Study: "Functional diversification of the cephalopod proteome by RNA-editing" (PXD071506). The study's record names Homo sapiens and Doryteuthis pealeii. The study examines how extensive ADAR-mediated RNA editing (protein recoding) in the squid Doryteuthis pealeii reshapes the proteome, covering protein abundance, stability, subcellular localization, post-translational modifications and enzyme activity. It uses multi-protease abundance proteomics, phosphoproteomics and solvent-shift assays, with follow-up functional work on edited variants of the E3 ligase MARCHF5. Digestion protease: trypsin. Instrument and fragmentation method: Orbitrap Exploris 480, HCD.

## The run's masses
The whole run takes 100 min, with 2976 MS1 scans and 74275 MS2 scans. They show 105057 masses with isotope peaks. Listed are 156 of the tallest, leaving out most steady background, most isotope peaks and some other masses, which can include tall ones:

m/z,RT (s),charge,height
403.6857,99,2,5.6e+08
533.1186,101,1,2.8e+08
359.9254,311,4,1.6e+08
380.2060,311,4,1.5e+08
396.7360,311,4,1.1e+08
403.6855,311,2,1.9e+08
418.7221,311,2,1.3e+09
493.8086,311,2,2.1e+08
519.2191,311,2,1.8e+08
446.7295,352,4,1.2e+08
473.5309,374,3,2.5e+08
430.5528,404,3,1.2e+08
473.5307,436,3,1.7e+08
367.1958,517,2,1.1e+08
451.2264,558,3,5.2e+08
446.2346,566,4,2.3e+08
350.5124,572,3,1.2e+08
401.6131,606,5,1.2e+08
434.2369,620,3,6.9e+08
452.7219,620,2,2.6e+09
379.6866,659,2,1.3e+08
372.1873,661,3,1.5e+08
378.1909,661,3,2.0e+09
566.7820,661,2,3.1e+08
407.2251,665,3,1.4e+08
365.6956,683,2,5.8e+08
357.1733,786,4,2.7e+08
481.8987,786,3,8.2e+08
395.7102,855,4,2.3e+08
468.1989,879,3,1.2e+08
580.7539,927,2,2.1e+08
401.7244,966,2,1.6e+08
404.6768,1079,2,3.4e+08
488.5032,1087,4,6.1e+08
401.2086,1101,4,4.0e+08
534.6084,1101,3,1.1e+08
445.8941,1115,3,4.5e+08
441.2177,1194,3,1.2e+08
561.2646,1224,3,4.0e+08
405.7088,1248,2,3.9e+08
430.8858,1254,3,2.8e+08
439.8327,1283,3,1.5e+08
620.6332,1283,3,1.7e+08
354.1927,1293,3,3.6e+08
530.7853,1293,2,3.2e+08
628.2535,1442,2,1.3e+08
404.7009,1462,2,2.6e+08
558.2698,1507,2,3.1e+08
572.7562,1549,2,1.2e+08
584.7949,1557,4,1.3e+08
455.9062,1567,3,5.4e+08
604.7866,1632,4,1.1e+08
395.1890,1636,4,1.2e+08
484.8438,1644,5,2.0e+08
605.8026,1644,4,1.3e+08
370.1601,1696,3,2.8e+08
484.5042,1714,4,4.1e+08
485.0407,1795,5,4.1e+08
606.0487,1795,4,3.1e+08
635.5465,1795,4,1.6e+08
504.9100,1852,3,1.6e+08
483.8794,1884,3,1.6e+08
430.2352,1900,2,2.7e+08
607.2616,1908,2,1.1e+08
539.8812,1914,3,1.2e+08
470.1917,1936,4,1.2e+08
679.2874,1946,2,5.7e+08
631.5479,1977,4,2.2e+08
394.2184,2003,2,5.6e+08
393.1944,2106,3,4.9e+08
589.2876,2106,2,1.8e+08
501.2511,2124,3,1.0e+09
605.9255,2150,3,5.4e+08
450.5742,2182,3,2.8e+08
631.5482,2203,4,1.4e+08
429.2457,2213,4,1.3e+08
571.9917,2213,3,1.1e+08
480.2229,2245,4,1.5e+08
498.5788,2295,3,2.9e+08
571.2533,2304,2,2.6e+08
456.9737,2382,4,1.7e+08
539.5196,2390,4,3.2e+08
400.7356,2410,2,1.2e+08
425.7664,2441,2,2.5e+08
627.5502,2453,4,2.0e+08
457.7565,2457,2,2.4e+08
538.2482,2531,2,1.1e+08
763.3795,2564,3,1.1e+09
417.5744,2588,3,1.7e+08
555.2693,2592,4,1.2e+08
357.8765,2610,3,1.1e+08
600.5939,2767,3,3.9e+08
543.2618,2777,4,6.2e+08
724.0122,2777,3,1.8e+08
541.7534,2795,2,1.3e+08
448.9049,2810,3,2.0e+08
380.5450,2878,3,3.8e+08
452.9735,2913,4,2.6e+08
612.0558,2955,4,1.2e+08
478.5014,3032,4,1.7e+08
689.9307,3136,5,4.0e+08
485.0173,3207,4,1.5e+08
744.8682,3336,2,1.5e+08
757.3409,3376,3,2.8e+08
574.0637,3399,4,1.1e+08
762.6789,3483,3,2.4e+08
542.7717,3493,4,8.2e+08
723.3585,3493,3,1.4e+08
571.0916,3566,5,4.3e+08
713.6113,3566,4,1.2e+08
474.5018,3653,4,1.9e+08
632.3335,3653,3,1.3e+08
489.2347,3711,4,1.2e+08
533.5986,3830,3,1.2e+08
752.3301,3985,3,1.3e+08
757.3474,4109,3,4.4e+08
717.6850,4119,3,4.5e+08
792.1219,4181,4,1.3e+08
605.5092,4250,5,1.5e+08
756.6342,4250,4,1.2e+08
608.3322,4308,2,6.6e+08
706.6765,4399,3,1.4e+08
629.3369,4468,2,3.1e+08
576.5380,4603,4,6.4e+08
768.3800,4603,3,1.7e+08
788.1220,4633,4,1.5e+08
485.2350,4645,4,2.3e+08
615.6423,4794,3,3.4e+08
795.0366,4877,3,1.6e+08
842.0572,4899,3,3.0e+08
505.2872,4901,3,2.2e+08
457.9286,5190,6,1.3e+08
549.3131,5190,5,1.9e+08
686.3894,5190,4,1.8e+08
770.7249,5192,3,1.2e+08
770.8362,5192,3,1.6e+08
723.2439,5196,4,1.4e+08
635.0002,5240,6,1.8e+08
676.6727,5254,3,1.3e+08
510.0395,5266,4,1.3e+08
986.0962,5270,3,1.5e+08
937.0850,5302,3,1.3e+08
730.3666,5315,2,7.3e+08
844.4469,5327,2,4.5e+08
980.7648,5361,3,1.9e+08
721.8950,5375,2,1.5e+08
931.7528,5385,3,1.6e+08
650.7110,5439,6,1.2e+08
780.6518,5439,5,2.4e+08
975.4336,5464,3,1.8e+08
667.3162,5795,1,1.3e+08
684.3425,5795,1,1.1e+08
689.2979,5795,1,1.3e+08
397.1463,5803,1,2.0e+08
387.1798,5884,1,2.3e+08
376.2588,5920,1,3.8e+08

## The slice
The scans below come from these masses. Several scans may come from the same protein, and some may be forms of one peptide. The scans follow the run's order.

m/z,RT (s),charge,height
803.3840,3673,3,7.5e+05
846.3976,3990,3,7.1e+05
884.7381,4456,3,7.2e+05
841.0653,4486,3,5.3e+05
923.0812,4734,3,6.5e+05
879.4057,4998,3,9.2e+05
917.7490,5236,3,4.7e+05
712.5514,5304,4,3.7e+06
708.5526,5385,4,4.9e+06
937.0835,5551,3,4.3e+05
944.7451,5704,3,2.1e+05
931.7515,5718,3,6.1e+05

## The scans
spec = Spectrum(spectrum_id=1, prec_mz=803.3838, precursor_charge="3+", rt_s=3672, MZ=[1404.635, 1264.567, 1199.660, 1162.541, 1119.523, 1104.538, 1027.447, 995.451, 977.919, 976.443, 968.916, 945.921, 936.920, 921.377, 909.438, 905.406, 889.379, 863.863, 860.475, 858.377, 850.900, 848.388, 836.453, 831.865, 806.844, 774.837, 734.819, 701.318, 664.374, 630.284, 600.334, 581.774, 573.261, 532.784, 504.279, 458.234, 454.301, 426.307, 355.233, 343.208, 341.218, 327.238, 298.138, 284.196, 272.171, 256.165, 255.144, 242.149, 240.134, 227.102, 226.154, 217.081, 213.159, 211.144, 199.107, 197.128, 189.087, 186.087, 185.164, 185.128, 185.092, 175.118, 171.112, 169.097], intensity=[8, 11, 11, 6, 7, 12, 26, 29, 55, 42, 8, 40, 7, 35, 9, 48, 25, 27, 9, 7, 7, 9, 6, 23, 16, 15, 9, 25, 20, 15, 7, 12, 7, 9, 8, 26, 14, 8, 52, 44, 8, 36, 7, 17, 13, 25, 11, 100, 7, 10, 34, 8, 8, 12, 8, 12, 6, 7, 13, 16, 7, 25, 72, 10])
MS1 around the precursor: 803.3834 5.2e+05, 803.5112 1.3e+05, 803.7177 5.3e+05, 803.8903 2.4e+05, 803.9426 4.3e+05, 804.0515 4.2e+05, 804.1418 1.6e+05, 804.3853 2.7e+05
Assignments: 175.118 [y1+ +R]; 272.171 [y2+ +P]; 343.208 [y3+ +A]; 458.234 [y4+ +D]; 573.261 [y5+ +D]; 630.284 [y6+ +G]; 701.318 [y7+ +A]; 848.388 [y8+ +F]; 905.406 [y9+ +G]; 976.443 [y10+ +A]; 1104.538 [y11+ +K]; 1264.567 [y12+ +C(+57.02)]; 734.819 [y14++ +GM(+15.99)]; 806.844 [y16++ +GS]; 863.863 [y17++ +N]; 921.377 [y18++ +D]; 977.919 [y19++ +I]; 1027.447 [y20++ +V]; 1119.523 [y22++ +AL]; 171.112 [b2+ +VA]; 242.149 [b3+ +A]; 355.233 [b4+ +L]; 454.301 [b5+ +V]; 255.144 [y2-NH3+]; 1404.635 [y14-CH4SO+]; 831.865 [y17-CH4SO++]; 889.379 [y18-CH4SO++]; 945.921 [y19-CH4SO++]; 968.916 [y19-H2O++]; 995.451 [y20-CH4SO++]; 836.453 [b9-NH3+]; 909.438 [b19-H2O++]; 327.238 [a4+]; 426.307 [a5+]; 169.097 [int(AP)]; 185.128 [int(AL)]; 185.164 [int(LV-CO)]; 213.159 [int(LV)]; 256.165 [int(AAL)]; 284.196 [int(ALV)]
Ranked matches:
1) VAALVIDNGSGM(+15.99)C(+57.02)KAGFAGDDAPR: firm

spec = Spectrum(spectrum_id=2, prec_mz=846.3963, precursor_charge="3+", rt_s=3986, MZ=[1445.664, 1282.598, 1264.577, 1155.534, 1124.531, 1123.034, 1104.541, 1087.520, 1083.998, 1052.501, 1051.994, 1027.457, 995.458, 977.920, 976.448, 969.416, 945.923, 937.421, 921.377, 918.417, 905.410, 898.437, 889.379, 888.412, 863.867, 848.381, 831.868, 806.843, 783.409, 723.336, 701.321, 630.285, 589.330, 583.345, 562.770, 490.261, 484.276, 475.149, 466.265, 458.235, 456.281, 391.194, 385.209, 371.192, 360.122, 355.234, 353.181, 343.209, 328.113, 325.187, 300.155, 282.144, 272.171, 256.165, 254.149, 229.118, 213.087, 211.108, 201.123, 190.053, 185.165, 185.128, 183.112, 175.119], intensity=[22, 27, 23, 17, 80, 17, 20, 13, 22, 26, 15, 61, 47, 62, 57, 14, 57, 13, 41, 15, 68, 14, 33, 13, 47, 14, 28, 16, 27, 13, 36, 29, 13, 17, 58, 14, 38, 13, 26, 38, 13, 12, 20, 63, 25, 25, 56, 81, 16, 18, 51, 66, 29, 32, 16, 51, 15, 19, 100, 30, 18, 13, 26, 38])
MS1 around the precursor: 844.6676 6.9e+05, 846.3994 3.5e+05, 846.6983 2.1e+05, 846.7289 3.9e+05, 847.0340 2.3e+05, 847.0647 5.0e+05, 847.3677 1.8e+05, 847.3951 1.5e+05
Relative to scan 1, this peptide measures about 129.04 Da heavier. Recurring here: that scan's y10+, y11+, y12+, y16++, y17++, y18++, y19++ and y20++. Moved by the same mass: that scan's b2+ to 300.155 (b3+ here), b3+ to 371.192 (b4+ here), b4+ to 484.276 (b5+ here), b5+ to 583.345 (b6+ here).
Assignments: 175.119 [y1+ +R]; 272.171 [y2+ +P]; 343.209 [y3+ +A]; 458.235 [y4+ +D]; 630.285 [y6+ +GD]; 701.321 [y7+ +A]; 848.381 [y8+ +F]; 905.410 [y9+ +G]; 976.448 [y10+ +A]; 1104.541 [y11+ +K]; 1264.577 [y12+ +C(+57.02)]; 806.843 [y16++]; 863.867 [y17++ +N]; 921.377 [y18++ +D]; 977.920 [y19++ +I]; 1027.457 [y20++ +V]; 1083.998 [y21++ +L]; 229.118 [b2+ +EV]; 300.155 [b3+ +A]; 371.192 [b4+ +A]; 484.276 [b5+ +L]; 583.345 [b6+ +V]; 1087.520 [y11-NH3+]; 831.868 [y17-CH4SO++]; 889.379 [y18-CH4SO++]; 945.923 [y19-CH4SO++]; 969.416 [y19-NH3++]; 995.458 [y20-CH4SO++]; 1051.994 [y21-CH4SO++]; 211.108 [b2-H2O+]; 282.144 [b3-H2O+]; 353.181 [b4-H2O+]; 466.265 [b5-H2O+]; 201.123 [a2+]; 456.281 [a5+]; 185.128 [int(AL)]; 256.165 [int(AAL)]; 355.234 [int(VAAL)]; 1052.501 [y21-CH4SO++ isotope]
Ranked matches:
1) EVAALVIDNGSGM(+15.99)C(+57.02)KAGFAGDDAPR: firm

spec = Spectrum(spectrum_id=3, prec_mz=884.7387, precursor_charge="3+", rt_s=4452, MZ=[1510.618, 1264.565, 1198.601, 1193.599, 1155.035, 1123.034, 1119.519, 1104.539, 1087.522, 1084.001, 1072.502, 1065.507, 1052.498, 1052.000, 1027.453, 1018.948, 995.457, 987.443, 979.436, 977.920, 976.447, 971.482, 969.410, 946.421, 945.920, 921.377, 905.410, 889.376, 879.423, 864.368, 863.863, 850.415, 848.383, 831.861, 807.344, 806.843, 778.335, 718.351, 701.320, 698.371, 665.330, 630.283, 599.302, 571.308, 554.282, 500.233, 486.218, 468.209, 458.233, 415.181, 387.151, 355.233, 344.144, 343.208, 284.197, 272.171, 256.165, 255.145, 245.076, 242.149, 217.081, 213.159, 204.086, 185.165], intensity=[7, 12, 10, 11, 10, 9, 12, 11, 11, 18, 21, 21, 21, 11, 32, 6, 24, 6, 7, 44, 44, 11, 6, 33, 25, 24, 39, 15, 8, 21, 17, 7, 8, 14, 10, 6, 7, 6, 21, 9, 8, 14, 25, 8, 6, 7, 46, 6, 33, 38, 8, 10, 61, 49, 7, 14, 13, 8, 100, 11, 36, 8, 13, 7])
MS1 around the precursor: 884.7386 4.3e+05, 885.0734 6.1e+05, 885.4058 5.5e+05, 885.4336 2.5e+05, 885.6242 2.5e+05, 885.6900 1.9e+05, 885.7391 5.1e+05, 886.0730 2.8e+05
Relative to scan 2, the neutral mass is about 115.03 Da heavier. Recurring here: scan 2's y11+, y12+, y16++, y17++, y18++, y19++, y20++ and y21++. Shifted by that mass: that scan's b2+ to 344.144 (b3+ here), b3+ to 415.181 (b4+ here), b4+ to 486.218 (b5+ here), b5+ to 599.302 (b6+ here), b6+ to 698.371 (b7+ here).
Assignments: 272.171 [y2+ +PR]; 343.208 [y3+ +A]; 458.233 [y4+ +D]; 630.283 [y6+ +GD]; 701.320 [y7+ +A]; 848.383 [y8+ +F]; 905.410 [y9+ +G]; 976.447 [y10+ +A]; 1104.539 [y11+ +K]; 1264.565 [y12+ +C(+57.02)]; 778.335 [y15++ +SGM(+15.99)]; 806.843 [y16++ +G]; 863.863 [y17++ +N]; 921.377 [y18++ +D]; 977.920 [y19++ +I]; 1027.453 [y20++ +V]; 1084.001 [y21++ +L]; 1119.519 [y22++ +A]; 1155.035 [y23++ +A]; 245.076 [b2+ +DE]; 344.144 [b3+ +V]; 415.181 [b4+ +A]; 486.218 [b5+ +A]; 599.302 [b6+ +L]; 698.371 [b7+ +V]; 255.145 [y2-NH3+]; 1087.522 [y11-NH3+]; 831.861 [y17-CH4SO++]; 889.376 [y18-CH4SO++]; 945.920 [y19-CH4SO++]; 969.410 [y19-NH3++]; 995.457 [y20-CH4SO++]; 1018.948 [y20-NH3++]; 1052.000 [y21-CH4SO++]; 1123.034 [y23-CH4SO++]; 468.209 [b5-H2O+]; 217.081 [a2+]; 571.308 [a6+]; 185.165 [int(LV-CO)]; 213.159 [int(LV)]; 242.149 [int(VAA)]; 256.165 [int(AAL)]; 284.197 [int(ALV)]; 355.233 [int(VAAL)]; 807.344 [y16++ isotope]; 864.368 [y17++ isotope]; 946.421 [y19-CH4SO++ isotope]; 1052.498 [y21-CH4SO++ isotope]
Ranked matches:
1) DEVAALVIDNGSGM(+15.99)C(+57.02)KAGFAGDDAPR: firm

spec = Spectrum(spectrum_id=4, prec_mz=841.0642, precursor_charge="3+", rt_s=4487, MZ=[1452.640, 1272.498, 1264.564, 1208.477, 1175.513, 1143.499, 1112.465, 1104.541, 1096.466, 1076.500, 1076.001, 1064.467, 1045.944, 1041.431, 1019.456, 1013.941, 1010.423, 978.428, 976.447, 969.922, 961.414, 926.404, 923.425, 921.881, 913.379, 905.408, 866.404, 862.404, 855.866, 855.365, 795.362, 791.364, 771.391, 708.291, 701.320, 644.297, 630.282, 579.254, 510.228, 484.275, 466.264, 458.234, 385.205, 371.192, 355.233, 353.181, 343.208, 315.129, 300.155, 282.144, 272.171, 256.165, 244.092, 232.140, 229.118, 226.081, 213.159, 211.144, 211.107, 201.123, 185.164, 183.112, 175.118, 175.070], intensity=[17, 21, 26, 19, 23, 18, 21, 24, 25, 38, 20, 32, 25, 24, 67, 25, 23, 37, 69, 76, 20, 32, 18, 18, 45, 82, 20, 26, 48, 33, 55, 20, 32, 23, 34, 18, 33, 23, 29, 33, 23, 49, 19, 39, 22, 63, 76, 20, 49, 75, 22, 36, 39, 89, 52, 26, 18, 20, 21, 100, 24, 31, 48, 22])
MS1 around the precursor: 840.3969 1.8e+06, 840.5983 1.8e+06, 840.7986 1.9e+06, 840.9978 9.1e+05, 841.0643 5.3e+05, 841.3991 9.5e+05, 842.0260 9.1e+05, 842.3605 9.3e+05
Against scan 2, this peptide measures about 16.00 Da lighter. Shared peaks include scan 2's y3+, y4+, y6+, y7+, y9+, y10+, y11+ and y12+. Shifted by that mass, divided by the ion's charge: that scan's y17++ to 855.866, y18++ to 913.379, y19++ to 969.922, y20++ to 1019.456, y21++ to 1076.001.
Assignments: 175.118 [y1+ +R]; 272.171 [y2+ +P]; 343.208 [y3+ +A]; 458.234 [y4+ +D]; 630.282 [y6+ +GD]; 701.320 [y7+ +A]; 905.408 [y9+ +GF]; 976.447 [y10+ +A]; 1104.541 [y11+ +K]; 1264.564 [y12+ +C(+57.02)]; 1452.640 [y14+ +GM]; 855.866 [y17++ +NGS]; 913.379 [y18++ +D]; 969.922 [y19++ +I]; 1019.456 [y20++ +V]; 1076.001 [y21++ +L]; 229.118 [b2+ +EV]; 300.155 [b3+ +A]; 371.192 [b4+ +A]; 484.275 [b5+ +L]; 961.414 [y19-NH3++]; 211.107 [b2-H2O+]; 282.144 [b3-H2O+]; 353.181 [b4-H2O+]; 466.264 [b5-H2O+]; 201.123 [a2+]; 185.164 [int(LV-CO)]; 213.159 [int(LV)]; 244.092 [int(AGD)]; 256.165 [int(AAL)]; 355.233 [int(VAAL)]; 1076.500 [y21++ isotope]
Ranked matches:
1) EVAALVIDNGSGMC(+57.02)KAGFAGDDAPR: firm

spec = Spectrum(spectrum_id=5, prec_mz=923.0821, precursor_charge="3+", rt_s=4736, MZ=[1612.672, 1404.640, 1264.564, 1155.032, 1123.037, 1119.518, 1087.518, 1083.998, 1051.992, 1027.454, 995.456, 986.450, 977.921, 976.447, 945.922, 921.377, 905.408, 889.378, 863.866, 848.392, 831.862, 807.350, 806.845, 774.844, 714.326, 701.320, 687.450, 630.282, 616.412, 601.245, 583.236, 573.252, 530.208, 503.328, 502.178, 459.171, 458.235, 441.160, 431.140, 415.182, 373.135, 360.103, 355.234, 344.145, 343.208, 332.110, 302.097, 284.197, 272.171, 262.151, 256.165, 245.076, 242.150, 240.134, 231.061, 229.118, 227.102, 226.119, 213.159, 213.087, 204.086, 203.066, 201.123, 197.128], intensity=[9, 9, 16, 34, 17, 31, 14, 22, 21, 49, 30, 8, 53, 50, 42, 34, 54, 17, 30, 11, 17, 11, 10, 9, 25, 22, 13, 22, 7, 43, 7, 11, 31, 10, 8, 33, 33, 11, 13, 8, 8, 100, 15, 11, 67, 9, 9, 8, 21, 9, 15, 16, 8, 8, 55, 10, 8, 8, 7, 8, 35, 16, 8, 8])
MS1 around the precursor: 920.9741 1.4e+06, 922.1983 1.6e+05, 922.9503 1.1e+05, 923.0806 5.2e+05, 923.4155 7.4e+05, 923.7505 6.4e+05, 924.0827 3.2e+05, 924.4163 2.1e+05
Relative to scan 3, this peptide measures about 115.03 Da heavier. Shared peaks include scan 3's y16++, y17++, y18++, y19++, y20++, y21++, y22++ and y23++. Moved by the same mass: that scan's b2+ to 360.103 (b3+ here), b3+ to 459.171 (b4+ here), b4+ to 530.208 (b5+ here), b5+ to 601.245 (b6+ here), b6+ to 714.326 (b7+ here).
Assignments: 272.171 [y2+ +PR]; 343.208 [y3+ +A]; 458.235 [y4+ +D]; 630.282 [y6+ +GD]; 701.320 [y7+ +A]; 848.392 [y8+ +F]; 905.408 [y9+ +G]; 976.447 [y10+ +A]; 1264.564 [y12+ +C(+57.02)K]; 1612.672 [y16+]; 806.845 [y16++]; 863.866 [y17++ +N]; 921.377 [y18++ +D]; 977.921 [y19++ +I]; 1027.454 [y20++ +V]; 1083.998 [y21++ +L]; 1119.518 [y22++ +A]; 1155.032 [y23++ +A]; 231.061 [b2+ +DD]; 360.103 [b3+ +E]; 459.171 [b4+ +V]; 530.208 [b5+ +A]; 601.245 [b6+ +A]; 714.326 [b7+ +L]; 1087.518 [y11-NH3+]; 774.844 [y16-CH4SO++]; 831.862 [y17-CH4SO++]; 889.378 [y18-CH4SO++]; 945.922 [y19-CH4SO++]; 995.456 [y20-CH4SO++]; 1051.992 [y21-CH4SO++]; 1123.037 [y23-CH4SO++]; 441.160 [b4-H2O+]; 583.236 [b6-H2O+]; 203.066 [a2+]; 332.110 [a3+]; 573.252 [a6+]; 201.123 [int(EV-CO)]; 213.159 [int(LV)]; 229.118 [int(EV)]; 242.150 [int(VAA)]; 245.076 [int(DE)]; 256.165 [int(AAL)]; 284.197 [int(ALV)]; 302.097 [int(DDA)]; 344.145 [int(DEV)]; 355.234 [int(VAAL)]; 415.182 [int(DEVA)]; 807.350 [y16++ isotope]
Ranked matches:
1) DDEVAALVIDNGSGM(+15.99)C(+57.02)KAGFAGDDAPR: firm

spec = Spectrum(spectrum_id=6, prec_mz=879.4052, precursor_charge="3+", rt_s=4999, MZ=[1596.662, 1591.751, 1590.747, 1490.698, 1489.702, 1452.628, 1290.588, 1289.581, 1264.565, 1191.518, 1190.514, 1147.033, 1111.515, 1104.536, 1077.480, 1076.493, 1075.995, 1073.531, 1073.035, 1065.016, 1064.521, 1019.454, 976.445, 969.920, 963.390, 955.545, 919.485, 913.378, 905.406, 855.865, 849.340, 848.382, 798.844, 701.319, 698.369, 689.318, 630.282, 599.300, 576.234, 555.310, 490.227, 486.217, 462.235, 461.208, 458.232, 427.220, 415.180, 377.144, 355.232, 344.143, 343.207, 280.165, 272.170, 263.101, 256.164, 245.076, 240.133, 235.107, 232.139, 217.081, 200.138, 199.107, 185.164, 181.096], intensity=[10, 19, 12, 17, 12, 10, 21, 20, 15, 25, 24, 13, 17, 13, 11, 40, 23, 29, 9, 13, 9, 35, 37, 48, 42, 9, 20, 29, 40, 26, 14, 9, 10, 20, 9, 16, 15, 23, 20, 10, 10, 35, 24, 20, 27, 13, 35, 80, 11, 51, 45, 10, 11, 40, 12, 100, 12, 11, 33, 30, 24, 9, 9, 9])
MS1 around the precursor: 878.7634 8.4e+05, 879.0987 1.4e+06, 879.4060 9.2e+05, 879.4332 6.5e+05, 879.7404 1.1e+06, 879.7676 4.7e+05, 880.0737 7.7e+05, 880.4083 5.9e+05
Compared with scan 3, the neutral mass is about 16.00 Da lighter. Shared peaks include scan 3's y4+, y6+, y7+, y8+, y9+, y10+, y11+ and y12+. Moved by the same mass, divided by the ion's charge: that scan's y16++ to 798.844, y17++ to 855.865, y18++ to 913.378, y19++ to 969.920, y20++ to 1019.454.
Assignments: 272.170 [y2+ +PR]; 343.207 [y3+ +A]; 458.232 [y4+ +D]; 630.282 [y6+ +GD]; 701.319 [y7+ +A]; 848.382 [y8+ +F]; 905.406 [y9+ +G]; 976.445 [y10+ +A]; 1104.536 [y11+ +K]; 1264.565 [y12+ +C(+57.02)]; 1452.628 [y14+ +GM]; 798.844 [y16++ +GS]; 855.865 [y17++ +N]; 913.378 [y18++ +D]; 969.920 [y19++ +I]; 1019.454 [y20++ +V]; 1075.995 [y21++ +L]; 1111.515 [y22++ +A]; 1147.033 [y23++ +A]; 245.076 [b2+ +DE]; 344.143 [b3+ +V]; 415.180 [b4+ +A]; 486.217 [b5+ +A]; 599.300 [b6+ +L]; 698.369 [b7+ +V]; 217.081 [a2+]; 200.138 [int(KA)]; 256.164 [int(AAL)]; 355.232 [int(VAAL)]; 1076.493 [y21++ isotope]
Ranked matches:
1) DEVAALVIDNGSGMC(+57.02)KAGFAGDDAPR: firm

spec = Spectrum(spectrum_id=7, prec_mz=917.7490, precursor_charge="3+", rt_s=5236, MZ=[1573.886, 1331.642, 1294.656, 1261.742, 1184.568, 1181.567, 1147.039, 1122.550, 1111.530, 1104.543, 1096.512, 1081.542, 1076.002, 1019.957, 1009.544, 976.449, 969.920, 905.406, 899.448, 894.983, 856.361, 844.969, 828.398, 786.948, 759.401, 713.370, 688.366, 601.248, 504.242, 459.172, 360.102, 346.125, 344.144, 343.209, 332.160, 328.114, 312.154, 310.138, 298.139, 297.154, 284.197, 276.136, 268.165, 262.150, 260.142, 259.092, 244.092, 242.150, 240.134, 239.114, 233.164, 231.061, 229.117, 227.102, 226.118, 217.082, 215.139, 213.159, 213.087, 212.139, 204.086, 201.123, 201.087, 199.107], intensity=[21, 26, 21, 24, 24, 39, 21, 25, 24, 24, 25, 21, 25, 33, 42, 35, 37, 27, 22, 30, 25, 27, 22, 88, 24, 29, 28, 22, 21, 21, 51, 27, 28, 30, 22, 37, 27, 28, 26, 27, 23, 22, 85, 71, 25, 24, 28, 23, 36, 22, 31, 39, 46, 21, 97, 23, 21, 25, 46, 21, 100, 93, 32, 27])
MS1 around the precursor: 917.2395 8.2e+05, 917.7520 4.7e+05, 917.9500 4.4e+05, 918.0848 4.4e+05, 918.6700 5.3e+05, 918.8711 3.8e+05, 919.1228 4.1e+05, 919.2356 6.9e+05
Against scan 5, this peptide measures about 16.00 Da lighter. Shared peaks include that scan's b2+, b3+, b4+, b6+, y3+, y9+ and y10+. Moved by the same mass, divided by the ion's charge: scan 5's y19++ to 969.920, y21++ to 1076.002, y23++ to 1147.039.
Assignments: 343.209 [y3+ +APR]; 905.406 [y9+]; 976.449 [y10+ +A]; 1104.543 [y11+ +K]; 969.920 [y19++]; 1076.002 [y21++ +LV]; 1147.039 [y23++ +AA]; 231.061 [b2+ +DD]; 360.102 [b3+ +E]; 459.172 [b4+ +V]; 601.248 [b6+ +AA]
Ranked matches:
1) DDEVAALVIDNGSGMC(+57.02)KAGFAGDDAPR: good

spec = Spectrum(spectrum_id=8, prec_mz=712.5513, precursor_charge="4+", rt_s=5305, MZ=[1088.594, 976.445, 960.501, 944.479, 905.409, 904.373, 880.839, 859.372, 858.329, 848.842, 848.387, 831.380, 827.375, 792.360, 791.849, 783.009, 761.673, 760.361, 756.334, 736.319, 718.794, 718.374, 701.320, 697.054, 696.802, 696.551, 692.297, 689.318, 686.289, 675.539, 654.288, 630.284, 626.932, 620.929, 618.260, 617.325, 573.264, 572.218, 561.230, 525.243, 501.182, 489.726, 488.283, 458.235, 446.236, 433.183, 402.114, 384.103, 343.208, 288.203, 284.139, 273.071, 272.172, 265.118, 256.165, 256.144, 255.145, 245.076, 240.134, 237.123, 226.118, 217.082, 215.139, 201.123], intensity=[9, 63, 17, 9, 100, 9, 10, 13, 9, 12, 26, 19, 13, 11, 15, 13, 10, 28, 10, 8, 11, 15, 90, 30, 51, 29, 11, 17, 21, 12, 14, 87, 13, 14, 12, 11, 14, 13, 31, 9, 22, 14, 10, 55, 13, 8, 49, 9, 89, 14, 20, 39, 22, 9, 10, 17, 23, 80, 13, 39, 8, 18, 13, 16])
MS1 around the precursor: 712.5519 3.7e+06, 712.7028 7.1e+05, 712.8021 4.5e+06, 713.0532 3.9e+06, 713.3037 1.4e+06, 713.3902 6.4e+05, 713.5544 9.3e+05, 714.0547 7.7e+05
Compared with scan 5, the neutral mass is about 79.95 Da heavier. Recurring here: that scan's y2+, y3+, y4+, y6+, y7+, y8+, y9+ and y10+.
Assignments: 272.172 [y2+ +PR]; 343.208 [y3+ +A]; 458.235 [y4+ +D]; 573.264 [y5+ +D]; 630.284 [y6+ +G]; 701.320 [y7+ +A]; 848.387 [y8+ +F]; 905.409 [y9+ +G]; 976.445 [y10+ +A]; 255.145 [y2-NH3+]; 696.551 [parent-CH4SO++++]; 256.165 [int(AAL)]; 696.802 [parent-CH4SO++++ isotope]; 697.054 [parent-CH4SO++++ 2nd isotope]
Ranked matches:
1) DDEVAALVIDNGS(+79.97)GM(+15.99)C(+57.02)KAGFAGDDAPR: good

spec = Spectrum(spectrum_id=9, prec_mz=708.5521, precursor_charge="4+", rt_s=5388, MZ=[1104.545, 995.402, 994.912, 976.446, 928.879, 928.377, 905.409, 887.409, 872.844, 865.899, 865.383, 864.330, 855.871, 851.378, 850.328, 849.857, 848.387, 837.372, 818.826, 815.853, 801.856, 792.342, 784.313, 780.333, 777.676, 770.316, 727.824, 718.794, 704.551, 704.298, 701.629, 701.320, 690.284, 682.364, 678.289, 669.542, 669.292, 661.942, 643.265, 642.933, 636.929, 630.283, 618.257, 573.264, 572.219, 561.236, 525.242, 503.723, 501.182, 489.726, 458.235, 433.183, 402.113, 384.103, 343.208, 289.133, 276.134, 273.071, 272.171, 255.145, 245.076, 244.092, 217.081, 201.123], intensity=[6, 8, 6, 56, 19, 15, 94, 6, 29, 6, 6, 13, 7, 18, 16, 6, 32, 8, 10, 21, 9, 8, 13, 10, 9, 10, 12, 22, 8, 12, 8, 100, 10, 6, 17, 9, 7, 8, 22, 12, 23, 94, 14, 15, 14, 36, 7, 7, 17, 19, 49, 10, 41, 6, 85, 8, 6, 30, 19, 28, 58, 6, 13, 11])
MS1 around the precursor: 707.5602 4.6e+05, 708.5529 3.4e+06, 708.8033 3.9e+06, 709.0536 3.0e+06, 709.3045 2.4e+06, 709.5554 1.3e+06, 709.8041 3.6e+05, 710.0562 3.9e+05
Against scan 8, this peptide measures about 16.00 Da lighter. The peaks in common include that scan's y3+, y4+, y5+, y6+, y7+, y8+, y9+ and y10+.
Assignments: 272.171 [y2+ +PR]; 343.208 [y3+ +A]; 458.235 [y4+ +D]; 573.264 [y5+ +D]; 630.283 [y6+ +G]; 701.320 [y7+ +A]; 848.387 [y8+ +F]; 905.409 [y9+ +G]; 976.446 [y10+ +A]; 1104.545 [y11+ +K]; 928.377 [b17++]; 255.145 [y2-NH3+]; 704.298 [parent-NH3++++]; 217.081 [int(DE-CO)]; 244.092 [int(AGD)]; 245.076 [int(DE)]; 276.134 [int(AGF)]; 289.133 [int(C(+57.02)K)]; 704.551 [parent-NH3++++ isotope]; 928.879 [b17++ isotope]
Ranked matches:
1) DDEVAALVIDNGS(+79.97)GMC(+57.02)KAGFAGDDAPR: good

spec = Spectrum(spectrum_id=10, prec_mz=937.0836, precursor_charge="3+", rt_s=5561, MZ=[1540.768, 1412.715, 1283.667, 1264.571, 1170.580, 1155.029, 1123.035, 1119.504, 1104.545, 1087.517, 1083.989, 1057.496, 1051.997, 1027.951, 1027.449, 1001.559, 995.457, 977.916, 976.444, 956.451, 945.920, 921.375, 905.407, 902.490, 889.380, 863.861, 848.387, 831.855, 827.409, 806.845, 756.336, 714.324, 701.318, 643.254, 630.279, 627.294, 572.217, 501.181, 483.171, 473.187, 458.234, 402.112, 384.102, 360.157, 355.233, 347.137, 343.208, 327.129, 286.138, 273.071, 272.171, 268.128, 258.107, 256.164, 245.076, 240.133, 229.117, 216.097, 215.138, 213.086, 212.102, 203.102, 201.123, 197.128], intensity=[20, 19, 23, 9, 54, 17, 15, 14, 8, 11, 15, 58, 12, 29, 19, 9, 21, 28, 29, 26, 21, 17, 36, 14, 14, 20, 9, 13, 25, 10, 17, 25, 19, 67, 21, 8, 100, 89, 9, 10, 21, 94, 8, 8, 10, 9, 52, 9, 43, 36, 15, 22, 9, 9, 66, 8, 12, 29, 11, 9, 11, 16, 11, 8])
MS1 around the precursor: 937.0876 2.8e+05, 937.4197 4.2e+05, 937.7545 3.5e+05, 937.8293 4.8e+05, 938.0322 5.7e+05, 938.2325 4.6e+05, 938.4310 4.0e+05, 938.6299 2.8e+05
Relative to scan 5, this peptide measures about 42.00 Da heavier. Shared peaks include scan 5's y16++, y17++, y18++, y19++, y20++, y21++, y22++ and y23++. Shifted by that mass: scan 5's b2+ to 273.071, b3+ to 402.112, b4+ to 501.181, b5+ to 572.217, b6+ to 643.254.
Assignments: 272.171 [y2+ +PR]; 343.208 [y3+ +A]; 458.234 [y4+ +D]; 630.279 [y6+ +GD]; 701.318 [y7+ +A]; 848.387 [y8+ +F]; 905.407 [y9+ +G]; 976.444 [y10+ +A]; 1104.545 [y11+ +K]; 1264.571 [y12+ +C(+57.02)]; 806.845 [y16++]; 863.861 [y17++ +N]; 921.375 [y18++ +D]; 977.916 [y19++ +I]; 1027.449 [y20++ +V]; 1083.989 [y21++ +L]; 1119.504 [y22++ +A]; 1155.029 [y23++ +A]; 273.071 [b2+ +(+42.01)-DD]; 402.112 [b3+ +E]; 501.181 [b4+ +V]; 572.217 [b5+ +A]; 643.254 [b6+ +A]; 756.336 [b7+ +L]; 1087.517 [y11-NH3+]; 889.380 [y18-CH4SO++]; 945.920 [y19-CH4SO++]; 995.457 [y20-CH4SO++]; 1051.997 [y21-CH4SO++]; 1123.035 [y23-CH4SO++]; 384.102 [b3-H2O+]; 483.171 [b4-H2O+]; 245.076 [a2+]; 473.187 [a4+]; 201.123 [int(EV-CO)]; 229.117 [int(EV)]; 256.164 [int(AAL)]; 355.233 [int(VAAL)]; 1027.951 [y20++ isotope]
Ranked matches:
1) (+42.01)-DDEVAALVIDNGSGM(+15.99)C(+57.02)KAGFAGDDAPR: firm

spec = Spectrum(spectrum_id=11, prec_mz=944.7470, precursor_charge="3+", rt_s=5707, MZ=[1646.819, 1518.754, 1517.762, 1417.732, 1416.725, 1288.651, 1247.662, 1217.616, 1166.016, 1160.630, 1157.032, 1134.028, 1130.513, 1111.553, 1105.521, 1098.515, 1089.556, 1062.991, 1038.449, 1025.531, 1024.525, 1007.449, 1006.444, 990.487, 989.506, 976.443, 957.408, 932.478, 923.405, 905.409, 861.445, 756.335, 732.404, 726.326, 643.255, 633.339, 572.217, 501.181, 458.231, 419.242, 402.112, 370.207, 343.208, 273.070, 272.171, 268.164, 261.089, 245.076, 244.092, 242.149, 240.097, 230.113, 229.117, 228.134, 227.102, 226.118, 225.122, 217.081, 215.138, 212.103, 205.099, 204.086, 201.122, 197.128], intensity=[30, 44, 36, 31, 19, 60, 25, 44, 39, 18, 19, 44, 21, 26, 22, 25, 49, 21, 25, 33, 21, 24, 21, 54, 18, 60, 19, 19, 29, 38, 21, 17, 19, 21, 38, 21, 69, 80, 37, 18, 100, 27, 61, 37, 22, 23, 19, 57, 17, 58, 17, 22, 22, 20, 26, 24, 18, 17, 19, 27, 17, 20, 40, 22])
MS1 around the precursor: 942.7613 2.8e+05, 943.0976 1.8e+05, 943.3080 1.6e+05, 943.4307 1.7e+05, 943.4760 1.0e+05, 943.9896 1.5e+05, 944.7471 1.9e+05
Assignments: 272.171 [y2+ +PR]; 343.208 [y3+ +A]; 458.231 [y4+ +D]; 905.409 [y9+]; 976.443 [y10+ +A]
Ranked matches:
1) DDEVAALVIDNGS(+79.97)GMC(+57.02)KAGFAGDDAPR as its M+1 isotope: tentative
2) DDEVAALVIDN(+0.98)GS(+79.97)GMC(+57.02)KAGFAGDDAPR: speculative
A deamidated peptide is hard to tell from a heavier isotope of the unmodified one.

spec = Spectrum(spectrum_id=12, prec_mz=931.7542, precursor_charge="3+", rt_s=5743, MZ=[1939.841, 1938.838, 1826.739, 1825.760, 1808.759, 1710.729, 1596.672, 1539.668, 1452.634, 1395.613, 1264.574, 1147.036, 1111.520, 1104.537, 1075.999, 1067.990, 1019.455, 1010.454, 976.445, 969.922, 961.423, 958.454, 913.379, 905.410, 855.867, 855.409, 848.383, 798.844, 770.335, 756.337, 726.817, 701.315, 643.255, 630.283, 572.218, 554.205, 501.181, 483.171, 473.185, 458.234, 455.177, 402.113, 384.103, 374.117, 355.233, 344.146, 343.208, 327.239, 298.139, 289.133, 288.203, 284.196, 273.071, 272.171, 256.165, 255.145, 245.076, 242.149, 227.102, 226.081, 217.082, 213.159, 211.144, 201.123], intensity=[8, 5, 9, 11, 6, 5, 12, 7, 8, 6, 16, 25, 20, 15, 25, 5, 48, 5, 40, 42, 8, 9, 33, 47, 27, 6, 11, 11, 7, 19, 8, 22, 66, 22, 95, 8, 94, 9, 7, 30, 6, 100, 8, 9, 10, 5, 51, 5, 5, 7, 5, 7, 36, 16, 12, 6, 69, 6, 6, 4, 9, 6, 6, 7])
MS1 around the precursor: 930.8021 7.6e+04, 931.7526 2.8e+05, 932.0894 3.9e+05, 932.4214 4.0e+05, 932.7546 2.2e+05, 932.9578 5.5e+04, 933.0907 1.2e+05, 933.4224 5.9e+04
Relative to scan 10, this peptide measures about 15.99 Da lighter. The peaks in common include that scan's y4+, y6+, y7+, y8+, y9+, y10+, y11+ and y12+. Moved by the same mass, divided by the ion's charge: that scan's y16++ to 798.844, y17++ to 855.867, y18++ to 913.379, y19++ to 969.922, y20++ to 1019.455.
Assignments: 272.171 [y2+ +PR]; 343.208 [y3+ +A]; 458.234 [y4+ +D]; 630.283 [y6+ +GD]; 701.315 [y7+ +A]; 848.383 [y8+ +F]; 905.410 [y9+ +G]; 976.445 [y10+ +A]; 1104.537 [y11+ +K]; 1264.574 [y12+ +C(+57.02)]; 1395.613 [y13+ +M]; 1452.634 [y14+ +G]; 726.817 [y14++]; 1539.668 [y15+ +S]; 770.335 [y15++]; 1596.672 [y16+ +G]; 798.844 [y16++]; 1710.729 [y17+ +N]; 855.867 [y17++]; 1825.760 [y18+ +D]; 913.379 [y18++]; 1938.838 [y19+ +I]; 969.922 [y19++]; 1019.455 [y20++ +V]; 1075.999 [y21++ +L]; 1111.520 [y22++ +A]; 1147.036 [y23++ +A]; 273.071 [b2+ +(+42.01)-DD]; 402.113 [b3+ +E]; 501.181 [b4+ +V]; 572.218 [b5+ +A]; 643.255 [b6+ +A]; 756.337 [b7+ +L]; 855.409 [b8+ +V]; 255.145 [y2-NH3+]; 1010.454 [y20-H2O++]; 384.103 [b3-H2O+]; 483.171 [b4-H2O+]; 554.205 [b5-H2O+]; 245.076 [a2+]; 374.117 [a3+]; 473.185 [a4+]; 213.159 [int(LV)]; 242.149 [int(VAA)]; 256.165 [int(AAL)]; 284.196 [int(ALV)]; 289.133 [int(C(+57.02)K)]; 344.146 [int(DEV)]; 355.233 [int(VAAL)]; 1939.841 [y19+ isotope]
Ranked matches:
1) (+42.01)-DDEVAALVIDNGSGMC(+57.02)KAGFAGDDAPR: firm

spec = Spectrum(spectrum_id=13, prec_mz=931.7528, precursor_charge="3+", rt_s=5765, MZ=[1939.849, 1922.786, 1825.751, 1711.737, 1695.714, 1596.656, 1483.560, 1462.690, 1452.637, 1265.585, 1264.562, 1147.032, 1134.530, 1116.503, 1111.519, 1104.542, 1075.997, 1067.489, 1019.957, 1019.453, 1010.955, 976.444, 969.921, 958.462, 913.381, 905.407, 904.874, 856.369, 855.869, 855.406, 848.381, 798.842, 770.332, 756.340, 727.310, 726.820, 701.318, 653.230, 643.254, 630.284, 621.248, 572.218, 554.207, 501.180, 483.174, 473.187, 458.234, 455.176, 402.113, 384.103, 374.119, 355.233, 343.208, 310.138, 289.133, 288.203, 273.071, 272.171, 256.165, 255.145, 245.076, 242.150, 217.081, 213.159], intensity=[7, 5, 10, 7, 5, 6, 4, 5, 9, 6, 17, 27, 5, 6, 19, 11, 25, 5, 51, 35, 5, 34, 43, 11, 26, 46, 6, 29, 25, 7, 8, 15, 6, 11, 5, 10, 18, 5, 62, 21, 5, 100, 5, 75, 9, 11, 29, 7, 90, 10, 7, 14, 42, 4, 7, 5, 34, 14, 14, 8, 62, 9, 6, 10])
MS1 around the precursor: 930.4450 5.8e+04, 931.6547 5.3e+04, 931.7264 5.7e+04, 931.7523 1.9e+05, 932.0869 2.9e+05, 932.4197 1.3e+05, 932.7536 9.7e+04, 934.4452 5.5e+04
The same precursor as scan 12 and at about the same time. Shared peaks include that scan's y17++, y18+, y18++, y19++, y20++, y21++, y22++ and y23++.
Assignments: 272.171 [y2+ +PR]; 343.208 [y3+ +A]; 458.234 [y4+ +D]; 630.284 [y6+ +GD]; 701.318 [y7+ +A]; 848.381 [y8+ +F]; 905.407 [y9+ +G]; 976.444 [y10+ +A]; 1104.542 [y11+ +K]; 1264.562 [y12+ +C(+57.02)]; 1452.637 [y14+ +GM]; 726.820 [y14++]; 770.332 [y15++ +S]; 798.842 [y16++ +G]; 855.869 [y17++ +N]; 1825.751 [y18+ +D]; 913.381 [y18++]; 969.921 [y19++ +I]; 1019.453 [y20++ +V]; 1075.997 [y21++ +L]; 1111.519 [y22++ +A]; 1147.032 [y23++ +A]; 273.071 [b2+ +(+42.01)-DD]; 402.113 [b3+ +E]; 501.180 [b4+ +V]; 572.218 [b5+ +A]; 643.254 [b6+ +A]; 756.340 [b7+ +L]; 855.406 [b8+ +V]; 255.145 [y2-NH3+]; 904.874 [y18-NH3++]; 1067.489 [y21-NH3++]; 384.103 [b3-H2O+]; 483.174 [b4-H2O+]; 554.207 [b5-H2O+]; 245.076 [a2+]; 374.119 [a3+]; 473.187 [a4+]; 213.159 [int(LV)]; 242.150 [int(VAA)]; 256.165 [int(AAL)]; 289.133 [int(C(+57.02)K)]; 355.233 [int(VAAL)]; 856.369 [y17++ isotope]; 1019.957 [y20++ isotope]
Ranked matches:
1) (+42.01)-DDEVAALVIDNGSGMC(+57.02)KAGFAGDDAPR: firm

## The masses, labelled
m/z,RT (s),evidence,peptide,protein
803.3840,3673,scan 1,VAALVIDNGSGM(+15.99)C(+57.02)KAGFAGDDAPR,Beta actin (A4D0I0)
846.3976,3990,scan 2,EVAALVIDNGSGM(+15.99)C(+57.02)KAGFAGDDAPR,Beta actin (A4D0I0)
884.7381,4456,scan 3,DEVAALVIDNGSGM(+15.99)C(+57.02)KAGFAGDDAPR,Beta actin (A4D0I0)
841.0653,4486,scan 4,EVAALVIDNGSGMC(+57.02)KAGFAGDDAPR,Beta actin (A4D0I0)
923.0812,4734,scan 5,DDEVAALVIDNGSGM(+15.99)C(+57.02)KAGFAGDDAPR,Beta actin (A4D0I0)
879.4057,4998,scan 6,DEVAALVIDNGSGMC(+57.02)KAGFAGDDAPR,Beta actin (A4D0I0)
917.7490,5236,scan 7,DDEVAALVIDNGSGMC(+57.02)KAGFAGDDAPR,Beta actin (A4D0I0)
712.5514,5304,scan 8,DDEVAALVIDNGS(+79.97)GM(+15.99)C(+57.02)KAGFAGDDAPR,Beta actin (A4D0I0)
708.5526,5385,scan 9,DDEVAALVIDNGS(+79.97)GMC(+57.02)KAGFAGDDAPR,Beta actin (A4D0I0)
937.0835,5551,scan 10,(+42.01)-DDEVAALVIDNGSGM(+15.99)C(+57.02)KAGFAGDDAPR,Beta actin (A4D0I0)
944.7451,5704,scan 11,DDEVAALVIDNGS(+79.97)GMC(+57.02)KAGFAGDDAPR as its M+1 isotope (uncertain),"Beta actin (A4D0I0), if the peptide is right"
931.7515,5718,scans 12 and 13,(+42.01)-DDEVAALVIDNGSGMC(+57.02)KAGFAGDDAPR,Beta actin (A4D0I0)

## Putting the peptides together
- Scans 1, 2, 3, 4, 5, 6, 7, 8, 9, 10, 12 and 13: 4 peptides of Beta actin (A4D0I0, Doryteuthis pealeii). These scans cover residues 2-28 of its 375 residues. Scan 11 may belong here too.